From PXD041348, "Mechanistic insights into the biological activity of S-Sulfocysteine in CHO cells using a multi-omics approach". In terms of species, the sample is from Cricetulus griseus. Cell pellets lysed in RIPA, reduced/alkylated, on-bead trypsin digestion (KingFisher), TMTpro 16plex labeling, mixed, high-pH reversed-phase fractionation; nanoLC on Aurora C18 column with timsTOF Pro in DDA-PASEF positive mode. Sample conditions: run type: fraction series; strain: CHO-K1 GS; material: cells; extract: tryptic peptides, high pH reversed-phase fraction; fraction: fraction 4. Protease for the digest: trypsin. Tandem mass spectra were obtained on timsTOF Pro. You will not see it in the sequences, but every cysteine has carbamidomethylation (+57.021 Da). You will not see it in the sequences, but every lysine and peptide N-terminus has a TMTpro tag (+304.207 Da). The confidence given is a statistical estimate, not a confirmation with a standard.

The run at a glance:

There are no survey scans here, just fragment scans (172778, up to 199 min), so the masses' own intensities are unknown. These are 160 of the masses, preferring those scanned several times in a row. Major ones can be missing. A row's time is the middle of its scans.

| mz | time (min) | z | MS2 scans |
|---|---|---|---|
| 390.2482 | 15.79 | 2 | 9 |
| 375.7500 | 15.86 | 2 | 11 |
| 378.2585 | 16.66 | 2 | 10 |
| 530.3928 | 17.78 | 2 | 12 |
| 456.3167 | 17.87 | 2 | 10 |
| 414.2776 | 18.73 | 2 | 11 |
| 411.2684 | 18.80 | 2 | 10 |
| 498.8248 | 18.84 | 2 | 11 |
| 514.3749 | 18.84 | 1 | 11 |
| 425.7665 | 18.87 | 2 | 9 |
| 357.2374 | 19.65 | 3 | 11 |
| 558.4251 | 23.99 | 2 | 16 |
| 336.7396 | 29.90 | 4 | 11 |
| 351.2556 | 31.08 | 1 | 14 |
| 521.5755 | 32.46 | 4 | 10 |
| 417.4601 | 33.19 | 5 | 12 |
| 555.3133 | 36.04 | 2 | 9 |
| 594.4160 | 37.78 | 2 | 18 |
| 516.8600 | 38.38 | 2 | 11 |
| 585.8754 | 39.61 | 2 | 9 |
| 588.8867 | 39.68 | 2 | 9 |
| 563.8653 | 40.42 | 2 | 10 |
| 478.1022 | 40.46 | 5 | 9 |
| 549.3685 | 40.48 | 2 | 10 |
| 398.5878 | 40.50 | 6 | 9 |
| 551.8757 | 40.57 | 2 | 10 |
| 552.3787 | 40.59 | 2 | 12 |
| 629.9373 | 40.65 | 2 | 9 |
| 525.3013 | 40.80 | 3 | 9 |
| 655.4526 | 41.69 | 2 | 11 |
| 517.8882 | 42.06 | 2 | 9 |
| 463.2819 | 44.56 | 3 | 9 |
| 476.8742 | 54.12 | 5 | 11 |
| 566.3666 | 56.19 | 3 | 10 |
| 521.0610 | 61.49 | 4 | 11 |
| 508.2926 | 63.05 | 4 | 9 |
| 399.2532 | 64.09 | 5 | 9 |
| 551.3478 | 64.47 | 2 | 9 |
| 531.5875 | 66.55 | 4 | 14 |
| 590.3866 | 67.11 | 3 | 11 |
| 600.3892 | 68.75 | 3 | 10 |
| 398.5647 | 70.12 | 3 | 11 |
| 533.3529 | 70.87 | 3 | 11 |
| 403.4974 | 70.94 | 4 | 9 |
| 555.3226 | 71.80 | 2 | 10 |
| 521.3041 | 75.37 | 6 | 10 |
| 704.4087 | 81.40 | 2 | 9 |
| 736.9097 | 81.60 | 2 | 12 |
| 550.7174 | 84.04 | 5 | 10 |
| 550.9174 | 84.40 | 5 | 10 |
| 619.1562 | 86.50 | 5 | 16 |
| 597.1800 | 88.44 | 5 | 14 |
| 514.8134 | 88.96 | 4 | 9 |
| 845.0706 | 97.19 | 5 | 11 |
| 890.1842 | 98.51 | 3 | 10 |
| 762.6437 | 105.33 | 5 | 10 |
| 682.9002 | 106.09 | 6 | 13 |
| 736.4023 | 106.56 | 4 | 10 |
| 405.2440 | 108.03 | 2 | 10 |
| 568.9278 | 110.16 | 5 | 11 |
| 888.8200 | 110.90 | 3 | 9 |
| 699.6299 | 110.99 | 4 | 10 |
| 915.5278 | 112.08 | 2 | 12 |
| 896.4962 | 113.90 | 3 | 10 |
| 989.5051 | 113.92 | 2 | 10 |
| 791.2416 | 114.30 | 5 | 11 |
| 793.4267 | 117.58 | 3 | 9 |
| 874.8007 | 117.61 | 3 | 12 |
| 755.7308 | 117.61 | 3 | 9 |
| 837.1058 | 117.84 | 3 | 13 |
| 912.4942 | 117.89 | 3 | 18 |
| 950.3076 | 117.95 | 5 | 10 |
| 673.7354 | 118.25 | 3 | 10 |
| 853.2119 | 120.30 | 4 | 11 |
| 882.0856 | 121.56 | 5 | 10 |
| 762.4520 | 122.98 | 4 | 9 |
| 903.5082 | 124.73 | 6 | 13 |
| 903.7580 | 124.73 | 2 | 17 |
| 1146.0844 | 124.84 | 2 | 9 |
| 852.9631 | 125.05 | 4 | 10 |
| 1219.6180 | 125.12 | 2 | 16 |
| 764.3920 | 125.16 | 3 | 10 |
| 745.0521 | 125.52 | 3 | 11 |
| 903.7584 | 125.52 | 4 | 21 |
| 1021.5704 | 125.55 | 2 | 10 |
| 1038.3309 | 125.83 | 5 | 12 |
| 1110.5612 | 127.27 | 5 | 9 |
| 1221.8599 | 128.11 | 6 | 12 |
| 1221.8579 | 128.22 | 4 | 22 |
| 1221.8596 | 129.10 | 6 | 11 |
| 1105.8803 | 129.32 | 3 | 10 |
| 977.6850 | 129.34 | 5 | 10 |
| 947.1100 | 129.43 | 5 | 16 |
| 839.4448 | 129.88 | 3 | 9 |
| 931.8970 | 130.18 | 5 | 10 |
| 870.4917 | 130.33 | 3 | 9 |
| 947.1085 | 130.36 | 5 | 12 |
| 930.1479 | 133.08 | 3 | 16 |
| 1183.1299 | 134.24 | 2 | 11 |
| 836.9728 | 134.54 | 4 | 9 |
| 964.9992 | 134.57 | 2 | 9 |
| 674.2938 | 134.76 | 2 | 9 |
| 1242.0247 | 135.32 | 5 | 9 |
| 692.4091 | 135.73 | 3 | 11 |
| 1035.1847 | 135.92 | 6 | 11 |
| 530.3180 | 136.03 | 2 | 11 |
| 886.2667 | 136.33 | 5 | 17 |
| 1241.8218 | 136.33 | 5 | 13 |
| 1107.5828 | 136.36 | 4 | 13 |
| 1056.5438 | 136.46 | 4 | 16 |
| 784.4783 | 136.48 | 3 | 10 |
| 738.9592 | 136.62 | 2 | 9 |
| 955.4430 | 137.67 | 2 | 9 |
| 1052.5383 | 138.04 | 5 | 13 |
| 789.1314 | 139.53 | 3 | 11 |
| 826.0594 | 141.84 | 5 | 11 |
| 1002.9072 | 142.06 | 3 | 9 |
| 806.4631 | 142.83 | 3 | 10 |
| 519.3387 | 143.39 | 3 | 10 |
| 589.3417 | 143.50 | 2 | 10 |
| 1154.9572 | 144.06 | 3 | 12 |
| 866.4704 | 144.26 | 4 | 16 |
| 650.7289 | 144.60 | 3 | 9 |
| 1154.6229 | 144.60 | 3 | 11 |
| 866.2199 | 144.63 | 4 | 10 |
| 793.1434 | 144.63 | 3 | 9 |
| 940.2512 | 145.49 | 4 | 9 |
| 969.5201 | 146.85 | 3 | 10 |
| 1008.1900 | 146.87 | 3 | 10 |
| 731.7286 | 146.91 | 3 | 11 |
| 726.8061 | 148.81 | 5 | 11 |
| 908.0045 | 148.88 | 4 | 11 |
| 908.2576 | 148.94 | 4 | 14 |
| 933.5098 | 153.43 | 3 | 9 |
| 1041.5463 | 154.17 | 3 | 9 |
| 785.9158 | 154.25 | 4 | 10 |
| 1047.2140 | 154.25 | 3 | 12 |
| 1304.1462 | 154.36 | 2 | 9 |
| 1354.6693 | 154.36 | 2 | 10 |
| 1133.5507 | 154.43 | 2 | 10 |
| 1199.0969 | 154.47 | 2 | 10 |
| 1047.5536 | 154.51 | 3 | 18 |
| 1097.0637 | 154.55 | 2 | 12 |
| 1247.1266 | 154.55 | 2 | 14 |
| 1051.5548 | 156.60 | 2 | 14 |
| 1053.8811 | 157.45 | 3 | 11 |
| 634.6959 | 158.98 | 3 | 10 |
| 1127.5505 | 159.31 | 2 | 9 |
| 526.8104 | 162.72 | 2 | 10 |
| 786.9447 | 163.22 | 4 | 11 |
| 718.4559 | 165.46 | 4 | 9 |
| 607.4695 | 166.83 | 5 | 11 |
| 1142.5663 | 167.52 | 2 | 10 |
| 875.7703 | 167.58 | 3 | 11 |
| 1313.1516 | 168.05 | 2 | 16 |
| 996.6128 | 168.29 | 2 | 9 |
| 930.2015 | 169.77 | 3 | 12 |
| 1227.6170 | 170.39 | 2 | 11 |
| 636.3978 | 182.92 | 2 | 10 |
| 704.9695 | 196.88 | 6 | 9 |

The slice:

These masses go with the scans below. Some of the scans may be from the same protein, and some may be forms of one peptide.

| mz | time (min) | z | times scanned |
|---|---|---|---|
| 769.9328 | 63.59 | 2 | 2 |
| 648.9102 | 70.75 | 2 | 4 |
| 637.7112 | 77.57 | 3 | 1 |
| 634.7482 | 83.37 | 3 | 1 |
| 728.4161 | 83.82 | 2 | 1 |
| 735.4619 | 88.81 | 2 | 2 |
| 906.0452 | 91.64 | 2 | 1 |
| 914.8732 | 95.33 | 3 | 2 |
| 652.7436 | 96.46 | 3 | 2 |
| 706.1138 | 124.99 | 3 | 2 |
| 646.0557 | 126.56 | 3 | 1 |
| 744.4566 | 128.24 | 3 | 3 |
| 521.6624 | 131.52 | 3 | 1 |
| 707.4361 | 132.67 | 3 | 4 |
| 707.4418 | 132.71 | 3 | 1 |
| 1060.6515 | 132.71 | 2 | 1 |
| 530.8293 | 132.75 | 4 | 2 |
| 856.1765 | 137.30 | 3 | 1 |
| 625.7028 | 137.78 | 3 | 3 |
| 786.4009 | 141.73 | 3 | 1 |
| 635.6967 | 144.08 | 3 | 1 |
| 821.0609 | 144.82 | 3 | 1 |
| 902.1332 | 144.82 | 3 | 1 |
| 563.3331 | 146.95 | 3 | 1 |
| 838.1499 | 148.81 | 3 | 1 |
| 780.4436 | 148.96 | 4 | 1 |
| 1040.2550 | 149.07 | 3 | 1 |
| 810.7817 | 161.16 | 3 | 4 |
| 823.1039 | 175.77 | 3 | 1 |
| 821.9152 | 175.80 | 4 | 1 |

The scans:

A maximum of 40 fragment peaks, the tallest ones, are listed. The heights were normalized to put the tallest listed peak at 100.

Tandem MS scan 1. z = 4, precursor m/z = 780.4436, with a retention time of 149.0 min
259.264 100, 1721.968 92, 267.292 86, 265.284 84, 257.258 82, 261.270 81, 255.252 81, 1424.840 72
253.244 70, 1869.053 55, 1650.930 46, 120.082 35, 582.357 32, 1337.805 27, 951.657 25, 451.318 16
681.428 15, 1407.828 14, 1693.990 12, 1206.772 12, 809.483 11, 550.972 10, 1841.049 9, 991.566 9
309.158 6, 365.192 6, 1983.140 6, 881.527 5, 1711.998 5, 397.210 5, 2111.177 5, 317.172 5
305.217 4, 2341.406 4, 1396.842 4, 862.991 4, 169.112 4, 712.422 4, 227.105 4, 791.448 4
Explained peaks:
ion	m/z
imm(F)	120.082
y1	451.318
y2	582.357
y3	681.428
y4	809.483
b3	951.657
b13²⁺	991.566
b6	1206.772
b7	1337.805
a8	1396.842
b8-NH3	1407.828
b8	1424.840
b10	1650.930
b11	1721.968
a12	1841.049
b12	1869.053
Putative peptide: TLKPGTMSPEAFLQEAQVMK
Chance of being right: 99%
Protein: Tyrosine-protein kinase (Src, A0A9J7GY37)

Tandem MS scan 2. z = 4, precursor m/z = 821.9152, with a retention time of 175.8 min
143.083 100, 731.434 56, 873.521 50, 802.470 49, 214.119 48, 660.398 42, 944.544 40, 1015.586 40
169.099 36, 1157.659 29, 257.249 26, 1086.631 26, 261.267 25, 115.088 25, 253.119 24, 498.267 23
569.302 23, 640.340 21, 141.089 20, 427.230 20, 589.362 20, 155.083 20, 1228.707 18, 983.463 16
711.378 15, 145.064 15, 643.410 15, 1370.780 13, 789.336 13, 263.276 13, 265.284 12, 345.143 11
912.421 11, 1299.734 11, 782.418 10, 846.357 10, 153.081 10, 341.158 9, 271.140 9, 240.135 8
Explained peaks:
ion	m/z
b3	643.410
Putative peptide: LPQLVDMAAQIASGM[Oxidation]AYVERMN[Deamidated]YVHR
Chance of being right: 10%
Competing matches: LPQLVDM[Oxidation]AAQIASGMAYVERMNYVHR picked at isotope +1, probability 10%; PFPRSNSTSSMSSGLPEQDRMAMTLPR, probability 10%; LPQLVDMAAQIASGMAYVERM[Oxidation]NYVHR picked at isotope +1, probability 10%
Protein: Tyrosine-protein kinase (Src, A0A9J7GY37), if the peptide is right

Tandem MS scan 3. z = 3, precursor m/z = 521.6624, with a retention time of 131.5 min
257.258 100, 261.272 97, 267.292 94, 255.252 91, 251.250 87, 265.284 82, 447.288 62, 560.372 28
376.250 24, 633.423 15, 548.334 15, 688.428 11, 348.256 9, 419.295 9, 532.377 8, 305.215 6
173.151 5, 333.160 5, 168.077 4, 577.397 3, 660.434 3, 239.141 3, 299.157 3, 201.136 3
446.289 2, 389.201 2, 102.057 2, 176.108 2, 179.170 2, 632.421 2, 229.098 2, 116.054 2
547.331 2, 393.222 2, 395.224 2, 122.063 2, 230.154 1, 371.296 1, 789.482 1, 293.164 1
Explained peaks:
ion	m/z
intact tag	305.215
a1	348.256
b1	376.250
a2	419.295
b2	447.288
a3	532.377
b3	560.372
y3	633.423
a4	660.434
b4	688.428
Putative peptide: AALQELLS[Dehydrated]K
Chance of being right: 85%
Protein: 40S ribosomal protein S25 (Rps25, A0A061I1P3)

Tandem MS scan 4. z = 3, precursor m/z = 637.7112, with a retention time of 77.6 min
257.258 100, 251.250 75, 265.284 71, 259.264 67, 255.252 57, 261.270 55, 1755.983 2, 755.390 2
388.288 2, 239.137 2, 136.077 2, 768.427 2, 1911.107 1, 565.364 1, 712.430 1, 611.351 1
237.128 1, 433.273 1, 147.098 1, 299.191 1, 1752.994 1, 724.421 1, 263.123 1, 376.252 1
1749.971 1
Explained peaks:
ion	m/z
imm(Y)	136.077
b1	376.252
y2	611.351
b4	755.390
Putative peptide: ATYDKLCK
Chance of being right: 90%
Protein: 40S ribosomal protein S25 (Rps25, A0A061I1P3)

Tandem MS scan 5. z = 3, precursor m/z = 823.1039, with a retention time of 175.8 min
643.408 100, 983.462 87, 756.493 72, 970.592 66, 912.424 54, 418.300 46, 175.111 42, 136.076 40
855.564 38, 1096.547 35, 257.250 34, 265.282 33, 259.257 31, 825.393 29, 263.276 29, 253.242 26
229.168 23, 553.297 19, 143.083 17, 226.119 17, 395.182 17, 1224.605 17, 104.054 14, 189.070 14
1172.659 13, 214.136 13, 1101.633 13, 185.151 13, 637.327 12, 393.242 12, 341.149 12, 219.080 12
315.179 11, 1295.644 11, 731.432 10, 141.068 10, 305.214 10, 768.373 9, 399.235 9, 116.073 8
Explained peaks:
ion	m/z
imm(M)	104.054
imm(Y)	136.076
int(AA)	143.083
int(GM)	189.070
int(PQ)	226.119
intact tag	305.214
b1	418.300
int(PQLVD)	553.297
y5	637.327
b3	643.408
b4	756.493
y6	768.373
y7	825.393
b5	855.564
y8	912.424
b6	970.592
y9	983.462
y10	1096.547
b7	1101.633
b8	1172.659
y11	1224.605
y12	1295.644
Putative peptide: LPQLVDMAAQIASGMAYVER
Chance of being right: 99%
Protein: Tyrosine-protein kinase (Src, A0A9J7GY37)

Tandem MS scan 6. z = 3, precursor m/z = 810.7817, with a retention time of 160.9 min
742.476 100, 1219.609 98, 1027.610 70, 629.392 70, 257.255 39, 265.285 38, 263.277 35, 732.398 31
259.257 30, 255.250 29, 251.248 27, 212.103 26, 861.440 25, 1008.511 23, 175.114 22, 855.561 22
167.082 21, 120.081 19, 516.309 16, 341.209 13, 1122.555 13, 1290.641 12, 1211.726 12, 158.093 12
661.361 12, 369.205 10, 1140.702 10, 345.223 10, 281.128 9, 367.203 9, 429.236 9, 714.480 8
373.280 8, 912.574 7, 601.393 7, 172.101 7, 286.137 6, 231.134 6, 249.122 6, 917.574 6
Explained peaks:
ion	m/z
imm(F)	120.081
y1-NH3	158.093
int(PN)	212.103
int(LGD)	286.137
y3	345.223
b3	516.309
b4	629.392
y6	661.361
a5	714.480
y7	732.398
b5	742.476
b6	855.561
y8	861.440
b7	912.574
y9	1008.511
b8	1027.610
y10	1122.555
b9	1140.702
b10	1211.726
y11	1219.609
y12	1290.641
Putative peptide: PGGLLLGDLAPNFEANTTIGR
Chance of being right: 99%
Protein: Peroxiredoxin-6 (Prdx6, A0A8C2LBB3)

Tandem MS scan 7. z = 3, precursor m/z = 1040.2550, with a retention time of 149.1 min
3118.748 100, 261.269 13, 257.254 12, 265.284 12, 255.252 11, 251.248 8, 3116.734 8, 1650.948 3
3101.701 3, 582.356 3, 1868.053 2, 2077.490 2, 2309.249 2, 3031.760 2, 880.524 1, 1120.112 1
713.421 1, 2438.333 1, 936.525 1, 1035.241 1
Explained peaks:
ion	m/z
y2	582.356
y5	880.524
b15²⁺	1120.112
b10	1650.948
b17	2438.333
precursor	3118.748
Putative peptide: TLKPGTMSPEAFLQEAQVMK
Chance of being right: 60%
Protein: Tyrosine-protein kinase (Src, A0A9J7GY37), if the peptide is right

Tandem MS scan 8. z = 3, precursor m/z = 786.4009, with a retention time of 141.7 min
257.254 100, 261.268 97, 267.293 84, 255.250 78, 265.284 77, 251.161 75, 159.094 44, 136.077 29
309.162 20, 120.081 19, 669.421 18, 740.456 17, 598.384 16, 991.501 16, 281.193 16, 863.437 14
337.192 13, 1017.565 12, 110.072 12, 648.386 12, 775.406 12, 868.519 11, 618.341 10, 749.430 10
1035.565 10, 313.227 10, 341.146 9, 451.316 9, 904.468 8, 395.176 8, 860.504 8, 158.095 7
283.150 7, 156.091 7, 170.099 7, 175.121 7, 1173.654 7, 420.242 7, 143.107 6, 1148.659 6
Explained peaks:
ion	m/z
imm(Y)	136.077
y1-NH3	158.095
imm(W)	159.094
y1	175.121
b1	420.242
b3	618.341
y7	863.437
b6	904.468
y8	991.501
Putative peptide: DPTQGTWYIQSLCQSLR
Chance of being right: 90%
Protein: Caspase-8 (Casp8, B2CMK5)
Looks chimeric with: TLETQSALGPALQAAFK, 3+, precursor 785.46. Ions: y2 598.384, b3 648.386, y3 669.421, y5 868.519, b7 1035.565

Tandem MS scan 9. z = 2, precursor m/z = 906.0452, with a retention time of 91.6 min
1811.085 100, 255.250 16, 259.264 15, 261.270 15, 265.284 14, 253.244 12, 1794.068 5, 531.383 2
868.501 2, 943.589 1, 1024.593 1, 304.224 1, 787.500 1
Explained peaks:
ion	m/z
b2	531.383
b4	787.500
y6	868.501
b6	943.589
y8	1024.593
precursor	1811.085
Putative peptide: LLQQGVGTTGTK
Chance of being right: 90%
Protein: MAU2 chromatid cohesion factor homolog (H671_1g1165, A0A061IQY6)

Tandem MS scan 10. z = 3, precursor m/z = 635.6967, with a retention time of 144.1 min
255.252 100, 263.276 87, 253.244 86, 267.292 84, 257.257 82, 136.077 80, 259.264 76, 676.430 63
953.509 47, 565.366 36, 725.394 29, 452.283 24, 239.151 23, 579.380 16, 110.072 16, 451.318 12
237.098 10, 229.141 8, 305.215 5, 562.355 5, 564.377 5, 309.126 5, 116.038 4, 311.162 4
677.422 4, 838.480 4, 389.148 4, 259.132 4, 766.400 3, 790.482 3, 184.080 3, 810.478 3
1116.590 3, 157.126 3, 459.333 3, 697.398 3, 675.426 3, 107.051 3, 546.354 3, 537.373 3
Explained peaks:
ion	m/z
imm(Y)	136.077
intact tag	305.215
int(CLD)	389.148
y1	451.318
b1	452.283
a2	537.373
y2-NH3	562.355
b2	565.366
y2	579.380
y3	676.430
a3	697.398
b3	725.394
b4	838.480
b5	953.509
Putative peptide: FLCLDYIPQK
Chance of being right: 99%
Protein: Caspase-8 (Casp8, B2CMK5)

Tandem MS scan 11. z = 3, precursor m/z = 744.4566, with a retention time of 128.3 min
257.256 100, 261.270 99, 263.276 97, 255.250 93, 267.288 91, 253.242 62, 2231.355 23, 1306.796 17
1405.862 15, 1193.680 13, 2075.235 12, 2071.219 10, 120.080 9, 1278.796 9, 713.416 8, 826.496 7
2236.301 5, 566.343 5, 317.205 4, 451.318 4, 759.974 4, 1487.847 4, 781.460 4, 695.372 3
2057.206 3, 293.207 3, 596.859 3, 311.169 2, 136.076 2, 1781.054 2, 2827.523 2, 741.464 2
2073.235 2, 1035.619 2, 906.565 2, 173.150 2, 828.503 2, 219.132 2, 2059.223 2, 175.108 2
Explained peaks:
ion	m/z
imm(F)	120.080
y1	451.318
y2	566.343
y3	713.416
b8²⁺	759.974
y4	826.496
y10²⁺	906.565
a6	1278.796
b6	1306.796
b7	1405.862
b10	1781.054
precursor	2231.355
Putative peptide: DKLNNLVLFDK
Chance of being right: 90%
Protein: 40S ribosomal protein S25 (Rps25, A0A061I1P3)

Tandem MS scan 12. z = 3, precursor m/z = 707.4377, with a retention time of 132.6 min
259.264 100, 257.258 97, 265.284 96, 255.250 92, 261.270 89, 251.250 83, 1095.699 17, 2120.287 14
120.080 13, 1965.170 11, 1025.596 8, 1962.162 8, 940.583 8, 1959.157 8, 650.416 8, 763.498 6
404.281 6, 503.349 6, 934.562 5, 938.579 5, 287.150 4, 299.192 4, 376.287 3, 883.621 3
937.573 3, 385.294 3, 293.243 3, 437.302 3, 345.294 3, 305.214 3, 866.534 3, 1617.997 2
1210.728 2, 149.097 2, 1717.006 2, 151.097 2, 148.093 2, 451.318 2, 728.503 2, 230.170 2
Explained peaks:
ion	m/z
imm(F)	120.080
intact tag	305.214
a1	376.287
b1	404.281
y1	451.318
b2	503.349
b3	650.416
b4	763.498
y2	883.621
b6	1025.596
y4	1095.699
y5	1210.728
y9	1717.006
precursor	2120.287
Putative peptide: VVFIFDPDKK
Chance of being right: 90%
Protein: Peroxiredoxin-6 (Prdx6, A0A8C2LBB3)

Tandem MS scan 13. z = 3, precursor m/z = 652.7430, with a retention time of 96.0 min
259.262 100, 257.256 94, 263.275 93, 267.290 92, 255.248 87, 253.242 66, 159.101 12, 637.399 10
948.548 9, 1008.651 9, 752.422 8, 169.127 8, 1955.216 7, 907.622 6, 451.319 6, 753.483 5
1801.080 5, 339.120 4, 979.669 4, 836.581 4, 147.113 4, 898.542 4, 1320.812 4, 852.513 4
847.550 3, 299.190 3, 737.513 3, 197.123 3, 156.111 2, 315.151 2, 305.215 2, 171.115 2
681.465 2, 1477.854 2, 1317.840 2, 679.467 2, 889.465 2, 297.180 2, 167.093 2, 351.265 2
Explained peaks:
ion	m/z
intact tag	305.215
y1	451.319
y2	637.399
b1	737.513
y3	752.422
b2	836.581
b3	907.622
y5	948.548
b4	1008.651
Putative peptide: KVATPVDWK
Chance of being right: 90%
Protein: Peroxiredoxin-6 (Prdx6, A0A8C2LBB3)

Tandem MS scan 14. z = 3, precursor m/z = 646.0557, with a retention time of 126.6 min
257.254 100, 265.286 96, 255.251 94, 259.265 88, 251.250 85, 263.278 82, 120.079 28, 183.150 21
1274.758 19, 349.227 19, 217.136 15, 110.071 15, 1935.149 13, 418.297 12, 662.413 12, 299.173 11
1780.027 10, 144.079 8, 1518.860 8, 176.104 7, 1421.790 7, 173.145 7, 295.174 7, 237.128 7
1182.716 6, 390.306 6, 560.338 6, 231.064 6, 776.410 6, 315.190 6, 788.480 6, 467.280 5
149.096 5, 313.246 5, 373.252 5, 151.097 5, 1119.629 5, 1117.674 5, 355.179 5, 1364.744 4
Explained peaks:
ion	m/z
imm(F)	120.079
a1	390.306
b1	418.297
b3	662.413
y8	1274.758
y9	1421.790
y10	1518.860
Putative peptide: LPFPIIDDKNR
Chance of being right: 90%
Protein: Peroxiredoxin-6 (Prdx6, A0A8C2LBB3)

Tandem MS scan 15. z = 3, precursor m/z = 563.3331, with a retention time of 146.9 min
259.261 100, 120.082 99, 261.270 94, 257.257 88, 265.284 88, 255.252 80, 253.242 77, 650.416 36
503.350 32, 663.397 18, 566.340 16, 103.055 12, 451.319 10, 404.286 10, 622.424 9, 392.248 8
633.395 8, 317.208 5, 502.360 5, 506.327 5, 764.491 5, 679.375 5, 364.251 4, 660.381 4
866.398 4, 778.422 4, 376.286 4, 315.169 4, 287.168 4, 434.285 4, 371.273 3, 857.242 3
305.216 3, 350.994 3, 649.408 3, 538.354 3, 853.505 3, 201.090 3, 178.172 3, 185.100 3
Relative to scan 12, the neutral mass is about 432.31 Da lighter. Shared peaks include scan 12's b1, b2, b3 and y1. Moved by the same mass: scan 12's y4 to 663.397 (y3 here), y5 to 778.422 (y4 here).
Explained peaks:
ion	m/z
imm(F)	120.082
intact tag	305.216
a1	376.286
b1	404.286
y1	451.319
b2	503.350
y2	566.340
a3	622.424
b3	650.416
y3	663.397
y4	778.422
Putative peptide: VVFIFDPDK
Chance of being right: 99%
Protein: Peroxiredoxin-6 (Prdx6, A0A8C2LBB3)

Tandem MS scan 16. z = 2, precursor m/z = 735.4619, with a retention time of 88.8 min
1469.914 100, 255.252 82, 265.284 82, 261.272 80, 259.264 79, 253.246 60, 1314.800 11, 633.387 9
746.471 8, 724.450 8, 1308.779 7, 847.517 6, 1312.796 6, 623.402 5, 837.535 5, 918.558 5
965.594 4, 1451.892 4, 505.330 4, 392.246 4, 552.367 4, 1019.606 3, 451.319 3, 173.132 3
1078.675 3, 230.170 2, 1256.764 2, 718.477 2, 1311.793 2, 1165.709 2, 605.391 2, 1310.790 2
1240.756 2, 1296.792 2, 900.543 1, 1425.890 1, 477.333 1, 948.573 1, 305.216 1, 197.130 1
Explained peaks:
ion	m/z
intact tag	305.216
b1	392.246
y1	451.319
a2	477.333
b2	505.330
y2	552.367
a3	605.391
y3	623.402
b3	633.387
a4	718.477
y4	724.450
b4	746.471
y5	837.535
b5	847.517
b6-H2O	900.543
b6	918.558
y6-NH3	948.573
y6	965.594
b7	1019.606
y7	1078.675
precursor	1469.914
Putative peptide: SLQLTATK
Chance of being right: 80%
Competing matches: SIQLTATK, probability 10%
Protein: Peroxiredoxin-6 (Prdx6, A0A8C2LBB3)

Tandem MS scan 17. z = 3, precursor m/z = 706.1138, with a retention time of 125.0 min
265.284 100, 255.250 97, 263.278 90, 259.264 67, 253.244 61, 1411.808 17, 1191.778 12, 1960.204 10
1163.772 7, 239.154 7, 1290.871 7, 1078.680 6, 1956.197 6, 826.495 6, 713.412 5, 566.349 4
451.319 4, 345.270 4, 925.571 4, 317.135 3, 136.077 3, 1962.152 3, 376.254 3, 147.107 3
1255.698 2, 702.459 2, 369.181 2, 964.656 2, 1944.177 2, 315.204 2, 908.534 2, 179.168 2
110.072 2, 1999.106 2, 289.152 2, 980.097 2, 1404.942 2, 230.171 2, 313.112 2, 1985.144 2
Compared with scan 11, the neutral mass is about 115.03 Da lighter. The peaks in common include scan 11's y1, y2, y3 and y4. Shifted by that mass, divided by the ion's charge: scan 11's b6 to 1191.778 (b5 here), b8²⁺ to 702.459 (b7²⁺ here).
Explained peaks:
ion	m/z
y1	451.319
y2	566.349
b7²⁺	702.459
y3	713.412
y4	826.495
y5-NH3	908.534
y5	925.571
b3	964.656
b4	1078.680
a5	1163.772
b5	1191.778
Putative peptide: KLNNLVLFDK
Chance of being right: 90%
Protein: 40S ribosomal protein S25 (Rps25, A0A061I1P3)

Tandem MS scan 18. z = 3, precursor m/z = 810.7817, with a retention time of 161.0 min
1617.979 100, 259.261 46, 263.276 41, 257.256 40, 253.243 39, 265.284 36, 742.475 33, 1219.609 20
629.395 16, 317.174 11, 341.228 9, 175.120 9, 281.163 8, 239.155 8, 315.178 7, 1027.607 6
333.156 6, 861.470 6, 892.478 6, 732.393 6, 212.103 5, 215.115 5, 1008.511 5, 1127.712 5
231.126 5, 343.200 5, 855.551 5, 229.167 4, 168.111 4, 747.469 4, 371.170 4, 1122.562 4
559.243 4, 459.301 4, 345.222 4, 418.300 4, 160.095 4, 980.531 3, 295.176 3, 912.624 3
Same precursor as scan 6 and at about the same time. The peaks in common include scan 6's b5, b6, b8, y3, y7, y9, y10 and y11.
Explained peaks:
ion	m/z
y1	175.120
y2-NH3	215.115
y3	345.222
b4	629.395
y7	732.393
b5	742.475
b6	855.551
y17-H2O²⁺	892.478
y9	1008.511
b8	1027.607
y10	1122.562
y11	1219.609
Putative peptide: PGGLLLGDLAPNFEANTTIGR
Chance of being right: 99%
Protein: Peroxiredoxin-6 (Prdx6, A0A8C2LBB3)

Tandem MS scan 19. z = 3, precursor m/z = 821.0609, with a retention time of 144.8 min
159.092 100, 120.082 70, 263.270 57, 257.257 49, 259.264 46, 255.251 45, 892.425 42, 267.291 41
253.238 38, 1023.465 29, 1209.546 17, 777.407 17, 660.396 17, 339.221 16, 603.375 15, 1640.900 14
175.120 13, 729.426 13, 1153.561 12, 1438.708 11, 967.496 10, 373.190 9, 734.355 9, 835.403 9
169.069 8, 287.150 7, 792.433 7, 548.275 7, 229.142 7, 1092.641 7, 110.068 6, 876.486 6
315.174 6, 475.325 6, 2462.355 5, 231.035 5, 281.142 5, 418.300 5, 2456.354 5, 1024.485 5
Explained peaks:
ion	m/z
imm(F)	120.082
imm(W)	159.092
y1	175.120
b1	418.300
b2	475.325
y5	548.275
b3	603.375
b4	660.396
y6	734.355
y7	835.403
y8	892.425
b6	967.496
y9	1023.465
b8	1153.561
y10	1209.546
b10	1438.708
Putative peptide: LGQGCFGEVWMGTWNGTTR
Chance of being right: 99%
Protein: Tyrosine-protein kinase (Src, A0A9J7GY37)

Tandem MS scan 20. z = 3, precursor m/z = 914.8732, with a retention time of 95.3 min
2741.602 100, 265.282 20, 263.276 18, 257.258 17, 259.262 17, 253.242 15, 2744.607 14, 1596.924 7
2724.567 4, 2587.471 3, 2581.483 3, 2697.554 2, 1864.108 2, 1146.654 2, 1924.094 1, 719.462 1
Explained peaks:
ion	m/z
b4	719.462
b16²⁺	1146.654
b9	1596.924
y12	1864.108
Putative peptide: LTTVCPTSKPQTQGLAK
Chance of being right: 90%
Protein: Tyrosine-protein kinase (Src, A0A9J7GY37)

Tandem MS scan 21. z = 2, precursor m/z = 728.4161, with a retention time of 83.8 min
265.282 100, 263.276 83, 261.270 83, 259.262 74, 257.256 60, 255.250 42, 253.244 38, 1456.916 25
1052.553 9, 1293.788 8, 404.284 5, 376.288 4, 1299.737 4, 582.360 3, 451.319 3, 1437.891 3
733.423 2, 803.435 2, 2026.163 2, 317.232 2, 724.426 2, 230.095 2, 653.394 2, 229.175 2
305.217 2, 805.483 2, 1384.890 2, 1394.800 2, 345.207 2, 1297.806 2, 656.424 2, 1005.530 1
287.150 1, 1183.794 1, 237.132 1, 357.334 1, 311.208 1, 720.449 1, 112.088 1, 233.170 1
Explained peaks:
ion	m/z
a1	376.288
b1	404.284
y1	451.319
y2	582.360
y3	653.394
y4	724.426
b5	803.435
b7	1005.530
y7	1052.553
Putative peptide: VPCAAAMK
Chance of being right: 90%
Protein: RNA polymerase II associated protein 1 (Rpap1, A0A8C2M462)

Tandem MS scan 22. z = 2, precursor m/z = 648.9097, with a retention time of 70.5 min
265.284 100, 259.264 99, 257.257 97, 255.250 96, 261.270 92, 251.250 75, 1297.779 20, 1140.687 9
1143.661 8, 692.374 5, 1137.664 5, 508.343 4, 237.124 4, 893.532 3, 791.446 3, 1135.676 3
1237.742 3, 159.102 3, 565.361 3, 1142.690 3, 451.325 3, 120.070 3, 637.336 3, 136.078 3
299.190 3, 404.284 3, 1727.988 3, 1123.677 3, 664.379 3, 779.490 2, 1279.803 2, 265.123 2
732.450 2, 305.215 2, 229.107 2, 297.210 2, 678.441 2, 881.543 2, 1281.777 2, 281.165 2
Explained peaks:
ion	m/z
intact tag	305.215
b1	404.284
y1	451.325
y5	779.490
y6	893.532
Putative peptide: VNGASLK
Chance of being right: 60%
Competing matches: TVNLGGK, probability 10%
Protein: Tyrosine-protein phosphatase non-receptor type 13 (Ptpn13, A0A9J7EXY7), if the peptide is right

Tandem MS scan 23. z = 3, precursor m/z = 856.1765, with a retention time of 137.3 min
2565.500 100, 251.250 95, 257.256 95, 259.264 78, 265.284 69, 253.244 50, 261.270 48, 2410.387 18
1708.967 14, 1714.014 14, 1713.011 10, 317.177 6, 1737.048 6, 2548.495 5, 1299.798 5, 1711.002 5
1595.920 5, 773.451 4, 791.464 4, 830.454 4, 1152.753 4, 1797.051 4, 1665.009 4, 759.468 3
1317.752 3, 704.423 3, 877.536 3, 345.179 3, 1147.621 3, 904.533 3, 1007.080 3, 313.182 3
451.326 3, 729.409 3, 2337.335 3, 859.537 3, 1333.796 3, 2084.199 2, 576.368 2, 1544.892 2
Explained peaks:
ion	m/z
y1	451.326
y3	729.409
b4	759.468
y4	830.454
y10²⁺	904.533
y6	1333.796
y8	1595.920
y9	1708.967
b10	1737.048
Putative peptide: LNNLVLFDKATYDK
Chance of being right: 90%
Protein: 40S ribosomal protein S25 (Rps25, A0A061I1P3)
Looks chimeric with: SALQSINEWASQTTDGKLPEVTK, 4+, precursor 854.73. Ions: b3 576.368, b4 704.423, y5 877.536, b8 1147.621, y11 1797.051

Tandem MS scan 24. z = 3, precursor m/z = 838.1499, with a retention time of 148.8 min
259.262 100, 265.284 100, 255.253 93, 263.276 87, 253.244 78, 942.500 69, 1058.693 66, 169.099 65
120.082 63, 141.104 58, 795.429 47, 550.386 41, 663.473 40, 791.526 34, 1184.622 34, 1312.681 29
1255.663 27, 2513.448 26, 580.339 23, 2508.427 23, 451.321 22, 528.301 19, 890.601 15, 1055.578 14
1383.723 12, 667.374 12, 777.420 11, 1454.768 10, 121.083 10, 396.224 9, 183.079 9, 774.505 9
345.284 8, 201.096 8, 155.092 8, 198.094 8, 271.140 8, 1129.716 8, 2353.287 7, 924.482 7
Explained peaks:
ion	m/z
imm(F)	120.082
int(AP)	169.099
int(AGAA)	271.140
int(PAVQ)	396.224
y1	451.321
y2	550.386
b2	580.339
y3	663.473
b3	667.374
y4-NH3	774.505
b4-H2O	777.420
y4	791.526
b4	795.429
y5	890.601
b5-H2O	924.482
b5	942.500
b6	1055.578
y7	1058.693
y8	1129.716
b7	1184.622
b8	1255.663
b9	1312.681
b10	1383.723
b11	1454.768
Putative peptide: FQSQFLEAGAAPAVQLVK
Chance of being right: 99%
Protein: RNA polymerase II associated protein 1 (Rpap1, A0A8C2M462)

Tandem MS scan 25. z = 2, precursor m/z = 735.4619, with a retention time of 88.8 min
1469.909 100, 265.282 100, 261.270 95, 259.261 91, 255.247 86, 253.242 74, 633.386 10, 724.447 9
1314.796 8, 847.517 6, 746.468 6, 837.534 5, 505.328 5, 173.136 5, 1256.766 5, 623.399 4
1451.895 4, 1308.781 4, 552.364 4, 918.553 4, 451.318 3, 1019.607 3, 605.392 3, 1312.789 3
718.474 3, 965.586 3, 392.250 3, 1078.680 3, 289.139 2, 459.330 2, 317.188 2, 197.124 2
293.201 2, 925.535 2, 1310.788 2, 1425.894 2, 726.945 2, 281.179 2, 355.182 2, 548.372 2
Explained peaks:
ion	m/z
b1	392.250
y1	451.318
b2	505.328
y2	552.364
a3	605.392
y3	623.399
b3	633.386
a4	718.474
y4	724.447
precursor-NH3²⁺	726.945
b4	746.468
y5	837.534
b5	847.517
b6	918.553
y6	965.586
b7	1019.607
y7	1078.680
precursor	1469.909
Putative peptide: SLQLTATK
Chance of being right: 80%
Competing matches: SIQLTATK, probability 10%
Protein: Peroxiredoxin-6 (Prdx6, A0A8C2LBB3)

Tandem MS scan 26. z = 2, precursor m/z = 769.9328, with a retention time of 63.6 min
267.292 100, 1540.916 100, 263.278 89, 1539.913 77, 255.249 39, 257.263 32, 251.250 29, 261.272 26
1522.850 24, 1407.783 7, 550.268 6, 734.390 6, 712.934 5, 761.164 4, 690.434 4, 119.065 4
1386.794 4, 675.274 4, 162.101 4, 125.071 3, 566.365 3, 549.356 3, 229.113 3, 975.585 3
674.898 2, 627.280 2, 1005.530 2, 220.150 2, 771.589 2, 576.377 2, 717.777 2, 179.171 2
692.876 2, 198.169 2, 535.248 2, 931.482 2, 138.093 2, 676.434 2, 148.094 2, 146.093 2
Explained peaks: no assignments
Putative peptide: none found

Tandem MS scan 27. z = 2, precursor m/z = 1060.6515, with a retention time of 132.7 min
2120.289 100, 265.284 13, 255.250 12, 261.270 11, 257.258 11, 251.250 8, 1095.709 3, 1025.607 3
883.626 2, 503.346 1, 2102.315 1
Same neutral mass as scan 12, in a different charge state and at about the same time. Recurring here: that scan's b2, b6, y2 and y4.
Explained peaks:
ion	m/z
b2	503.346
y2	883.626
b6	1025.607
y4	1095.709
precursor	2120.289
Putative peptide: VVFIFDPDKK
Chance of being right: 90%
Protein: Peroxiredoxin-6 (Prdx6, A0A8C2LBB3)

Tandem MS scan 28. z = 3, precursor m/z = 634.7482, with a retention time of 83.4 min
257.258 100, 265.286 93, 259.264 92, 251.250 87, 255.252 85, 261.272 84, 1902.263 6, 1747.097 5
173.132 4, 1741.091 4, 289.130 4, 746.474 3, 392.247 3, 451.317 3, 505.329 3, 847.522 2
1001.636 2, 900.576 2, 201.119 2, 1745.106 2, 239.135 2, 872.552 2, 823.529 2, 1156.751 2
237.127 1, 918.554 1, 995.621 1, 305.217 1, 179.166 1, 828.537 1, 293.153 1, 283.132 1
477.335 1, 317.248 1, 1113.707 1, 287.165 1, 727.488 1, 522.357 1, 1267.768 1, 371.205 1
Explained peaks:
ion	m/z
b1	392.247
y1	451.317
a2	477.335
b2	505.329
b4	746.474
b5	847.522
b6	918.554
y5	1156.751
Putative peptide: SLQLTATKK
Chance of being right: 90%
Protein: Peroxiredoxin-6 (Prdx6, A0A8C2LBB3)

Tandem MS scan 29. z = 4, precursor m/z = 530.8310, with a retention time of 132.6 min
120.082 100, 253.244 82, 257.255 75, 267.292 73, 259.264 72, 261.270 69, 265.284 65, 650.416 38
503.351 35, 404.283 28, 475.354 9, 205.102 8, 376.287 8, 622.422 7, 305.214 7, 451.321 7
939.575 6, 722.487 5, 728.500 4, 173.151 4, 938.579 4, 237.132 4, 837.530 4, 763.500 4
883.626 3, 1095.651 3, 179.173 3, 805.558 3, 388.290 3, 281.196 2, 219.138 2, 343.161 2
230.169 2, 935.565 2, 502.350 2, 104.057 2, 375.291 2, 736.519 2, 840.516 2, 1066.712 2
The same neutral mass as scan 12, in a different charge state and at about the same time. Recurring here: scan 12's b1, b2, b3, b4, y1 and y2.
Explained peaks:
ion	m/z
imm(F)	120.082
intact tag	305.214
a1	376.287
b1	404.283
y1	451.321
a2	475.354
b2	503.351
a3	622.422
b3	650.416
b4	763.500
y2	883.626
Putative peptide: VVFIFDPDKK
Chance of being right: 99%
Protein: Peroxiredoxin-6 (Prdx6, A0A8C2LBB3)

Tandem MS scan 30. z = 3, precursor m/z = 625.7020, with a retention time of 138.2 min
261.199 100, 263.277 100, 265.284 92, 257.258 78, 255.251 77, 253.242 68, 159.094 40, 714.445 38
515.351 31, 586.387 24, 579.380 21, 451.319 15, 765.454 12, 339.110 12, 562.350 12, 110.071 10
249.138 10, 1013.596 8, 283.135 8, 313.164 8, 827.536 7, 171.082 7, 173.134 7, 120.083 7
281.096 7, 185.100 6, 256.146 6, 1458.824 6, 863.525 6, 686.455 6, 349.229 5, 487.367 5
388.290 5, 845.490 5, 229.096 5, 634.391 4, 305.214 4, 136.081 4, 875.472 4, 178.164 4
Explained peaks:
ion	m/z
imm(W)	159.094
intact tag	305.214
y1	451.319
b2	515.351
y2-NH3	562.350
y2	579.380
b3	586.387
a4	686.455
b4	714.445
y3	765.454
b5	827.536
y4-NH3	845.490
b7	1013.596
Putative peptide: PLAQLADPWQK
Chance of being right: 99%
Protein: Ribosomal protein S6 kinase (Rps6ka3, A0A8C2LMJ0)

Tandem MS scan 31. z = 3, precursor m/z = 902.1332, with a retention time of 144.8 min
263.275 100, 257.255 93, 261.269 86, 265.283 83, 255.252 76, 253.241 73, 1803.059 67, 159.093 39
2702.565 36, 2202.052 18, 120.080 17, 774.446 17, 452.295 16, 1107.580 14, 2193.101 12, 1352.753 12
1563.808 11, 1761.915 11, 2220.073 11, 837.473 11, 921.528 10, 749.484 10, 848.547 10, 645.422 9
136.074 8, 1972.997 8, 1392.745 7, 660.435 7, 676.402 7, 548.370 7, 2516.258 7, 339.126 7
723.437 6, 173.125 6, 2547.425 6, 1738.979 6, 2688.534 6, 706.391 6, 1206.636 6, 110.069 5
Explained peaks:
ion	m/z
imm(F)	120.080
imm(W)	159.093
y4	723.437
b5	774.446
y5	837.473
b6	921.528
b8	1107.580
b9	1206.636
b10	1392.745
Putative peptide: LGNGQFGEVWMGTWNGNTK
Chance of being right: 90%
Protein: a variant or close relative of Tyrosine-protein kinase (Src, A0A9J7GY37)

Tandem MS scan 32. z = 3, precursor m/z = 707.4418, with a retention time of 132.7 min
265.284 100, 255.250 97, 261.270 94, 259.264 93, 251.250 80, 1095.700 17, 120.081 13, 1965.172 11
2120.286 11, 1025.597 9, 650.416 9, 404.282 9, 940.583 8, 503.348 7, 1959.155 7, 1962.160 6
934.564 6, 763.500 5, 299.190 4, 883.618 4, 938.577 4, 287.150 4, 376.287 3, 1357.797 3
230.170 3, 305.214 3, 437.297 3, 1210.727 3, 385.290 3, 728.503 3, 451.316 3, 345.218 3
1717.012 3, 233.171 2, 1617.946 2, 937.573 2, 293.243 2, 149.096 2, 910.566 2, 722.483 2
Same neutral mass as scan 29, in a different charge state and at about the same time. The peaks in common include that scan's b1, b2, b3, b4, y1 and y2.
Explained peaks:
ion	m/z
imm(F)	120.081
intact tag	305.214
a1	376.287
b1	404.282
y1	451.316
b2	503.348
b3	650.416
b4	763.500
y2	883.618
b5	910.566
b6	1025.597
y4	1095.700
y5	1210.727
y6	1357.797
y8	1617.946
y9	1717.012
precursor	2120.286
Putative peptide: VVFIFDPDKK
Chance of being right: 90%
Protein: Peroxiredoxin-6 (Prdx6, A0A8C2LBB3)

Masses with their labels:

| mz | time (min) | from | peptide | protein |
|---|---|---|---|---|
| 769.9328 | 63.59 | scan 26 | unassigned | - |
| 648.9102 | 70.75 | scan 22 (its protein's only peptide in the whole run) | VNGASLK (uncertain) | Ptpn13, if the peptide is right (rests on one peptide) |
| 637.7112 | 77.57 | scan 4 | ATYDKLCK | Rps25 |
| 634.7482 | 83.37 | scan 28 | SLQLTATKK | Prdx6 |
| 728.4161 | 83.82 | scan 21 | VPCAAAMK | Rpap1 |
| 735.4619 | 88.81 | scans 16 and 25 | SLQLTATK (I or L uncertain) | Prdx6 |
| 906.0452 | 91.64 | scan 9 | LLQQGVGTTGTK | MAU2 chromatid cohesion factor homolog (A0A061IQY6) |
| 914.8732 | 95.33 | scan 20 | LTTVCPTSKPQTQGLAK | Src |
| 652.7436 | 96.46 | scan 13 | KVATPVDWK | Prdx6 |
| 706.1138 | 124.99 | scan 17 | KLNNLVLFDK | Rps25 |
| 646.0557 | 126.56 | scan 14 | LPFPIIDDKNR | Prdx6 |
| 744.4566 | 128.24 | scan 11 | DKLNNLVLFDK | Rps25 |
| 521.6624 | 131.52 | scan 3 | AALQELLS[Dehydrated]K | Rps25 |
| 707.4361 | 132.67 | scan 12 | VVFIFDPDKK | Prdx6 |
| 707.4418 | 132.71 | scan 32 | VVFIFDPDKK | Prdx6 |
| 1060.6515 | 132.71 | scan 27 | VVFIFDPDKK | Prdx6 |
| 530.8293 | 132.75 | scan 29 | VVFIFDPDKK | Prdx6 |
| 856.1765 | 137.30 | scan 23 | LNNLVLFDKATYDK | Rps25 |
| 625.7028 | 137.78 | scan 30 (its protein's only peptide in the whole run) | PLAQLADPWQK | Rps6ka3 (rests on one peptide) |
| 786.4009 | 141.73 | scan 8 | DPTQGTWYIQSLCQSLR | Casp8 |
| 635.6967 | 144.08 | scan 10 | FLCLDYIPQK | Casp8 |
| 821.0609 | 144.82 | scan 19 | LGQGCFGEVWMGTWNGTTR | Src |
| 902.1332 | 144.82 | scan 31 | LGNGQFGEVWMGTWNGNTK | a variant or close relative of Src |
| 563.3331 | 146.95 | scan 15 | VVFIFDPDK | Prdx6 |
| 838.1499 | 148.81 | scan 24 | FQSQFLEAGAAPAVQLVK | Rpap1 |
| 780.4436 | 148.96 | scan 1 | TLKPGTMSPEAFLQEAQVMK | Src |
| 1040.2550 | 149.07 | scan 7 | TLKPGTMSPEAFLQEAQVMK (uncertain) | Src, if the peptide is right |
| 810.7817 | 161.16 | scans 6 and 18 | PGGLLLGDLAPNFEANTTIGR | Prdx6 |
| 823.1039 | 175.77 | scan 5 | LPQLVDMAAQIASGMAYVER | Src |
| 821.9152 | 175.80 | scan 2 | LPQLVDMAAQIASGM[Oxidation]AYVERMN[Deamidated]YVHR (only a guess) | Src, if the peptide is right |

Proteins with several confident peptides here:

- Scans 1, 5, 19, 20 and 31: 5 peptides of Tyrosine-protein kinase (Src, A0A9J7GY37) or of its close relatives. Scans 2 and 7 may belong here too.
- Scans 3, 4, 11, 17 and 23: 5 peptides of 40S ribosomal protein S25 (Rps25, A0A061I1P3). These scans cover residues 42-60 and 86-94 of its 125 residues.
- Scans 6, 12, 13, 14, 15, 16, 18, 25, 27, 28, 29 and 32: 7 peptides of Peroxiredoxin-6 (Prdx6, A0A8C2LBB3). These scans cover residues 2-22, 98-108, 133-142 and 166-182 of its 224 residues.
- Scans 8 and 10: 2 peptides of Caspase-8 (Casp8, B2CMK5). These scans cover residues 24-33 and 416-432 of its 481 residues.
- Scans 21 and 24: 2 peptides of RNA polymerase II associated protein 1 (Rpap1, A0A8C2M462). These scans cover residues 18-35 and 626-633 of its 1399 residues.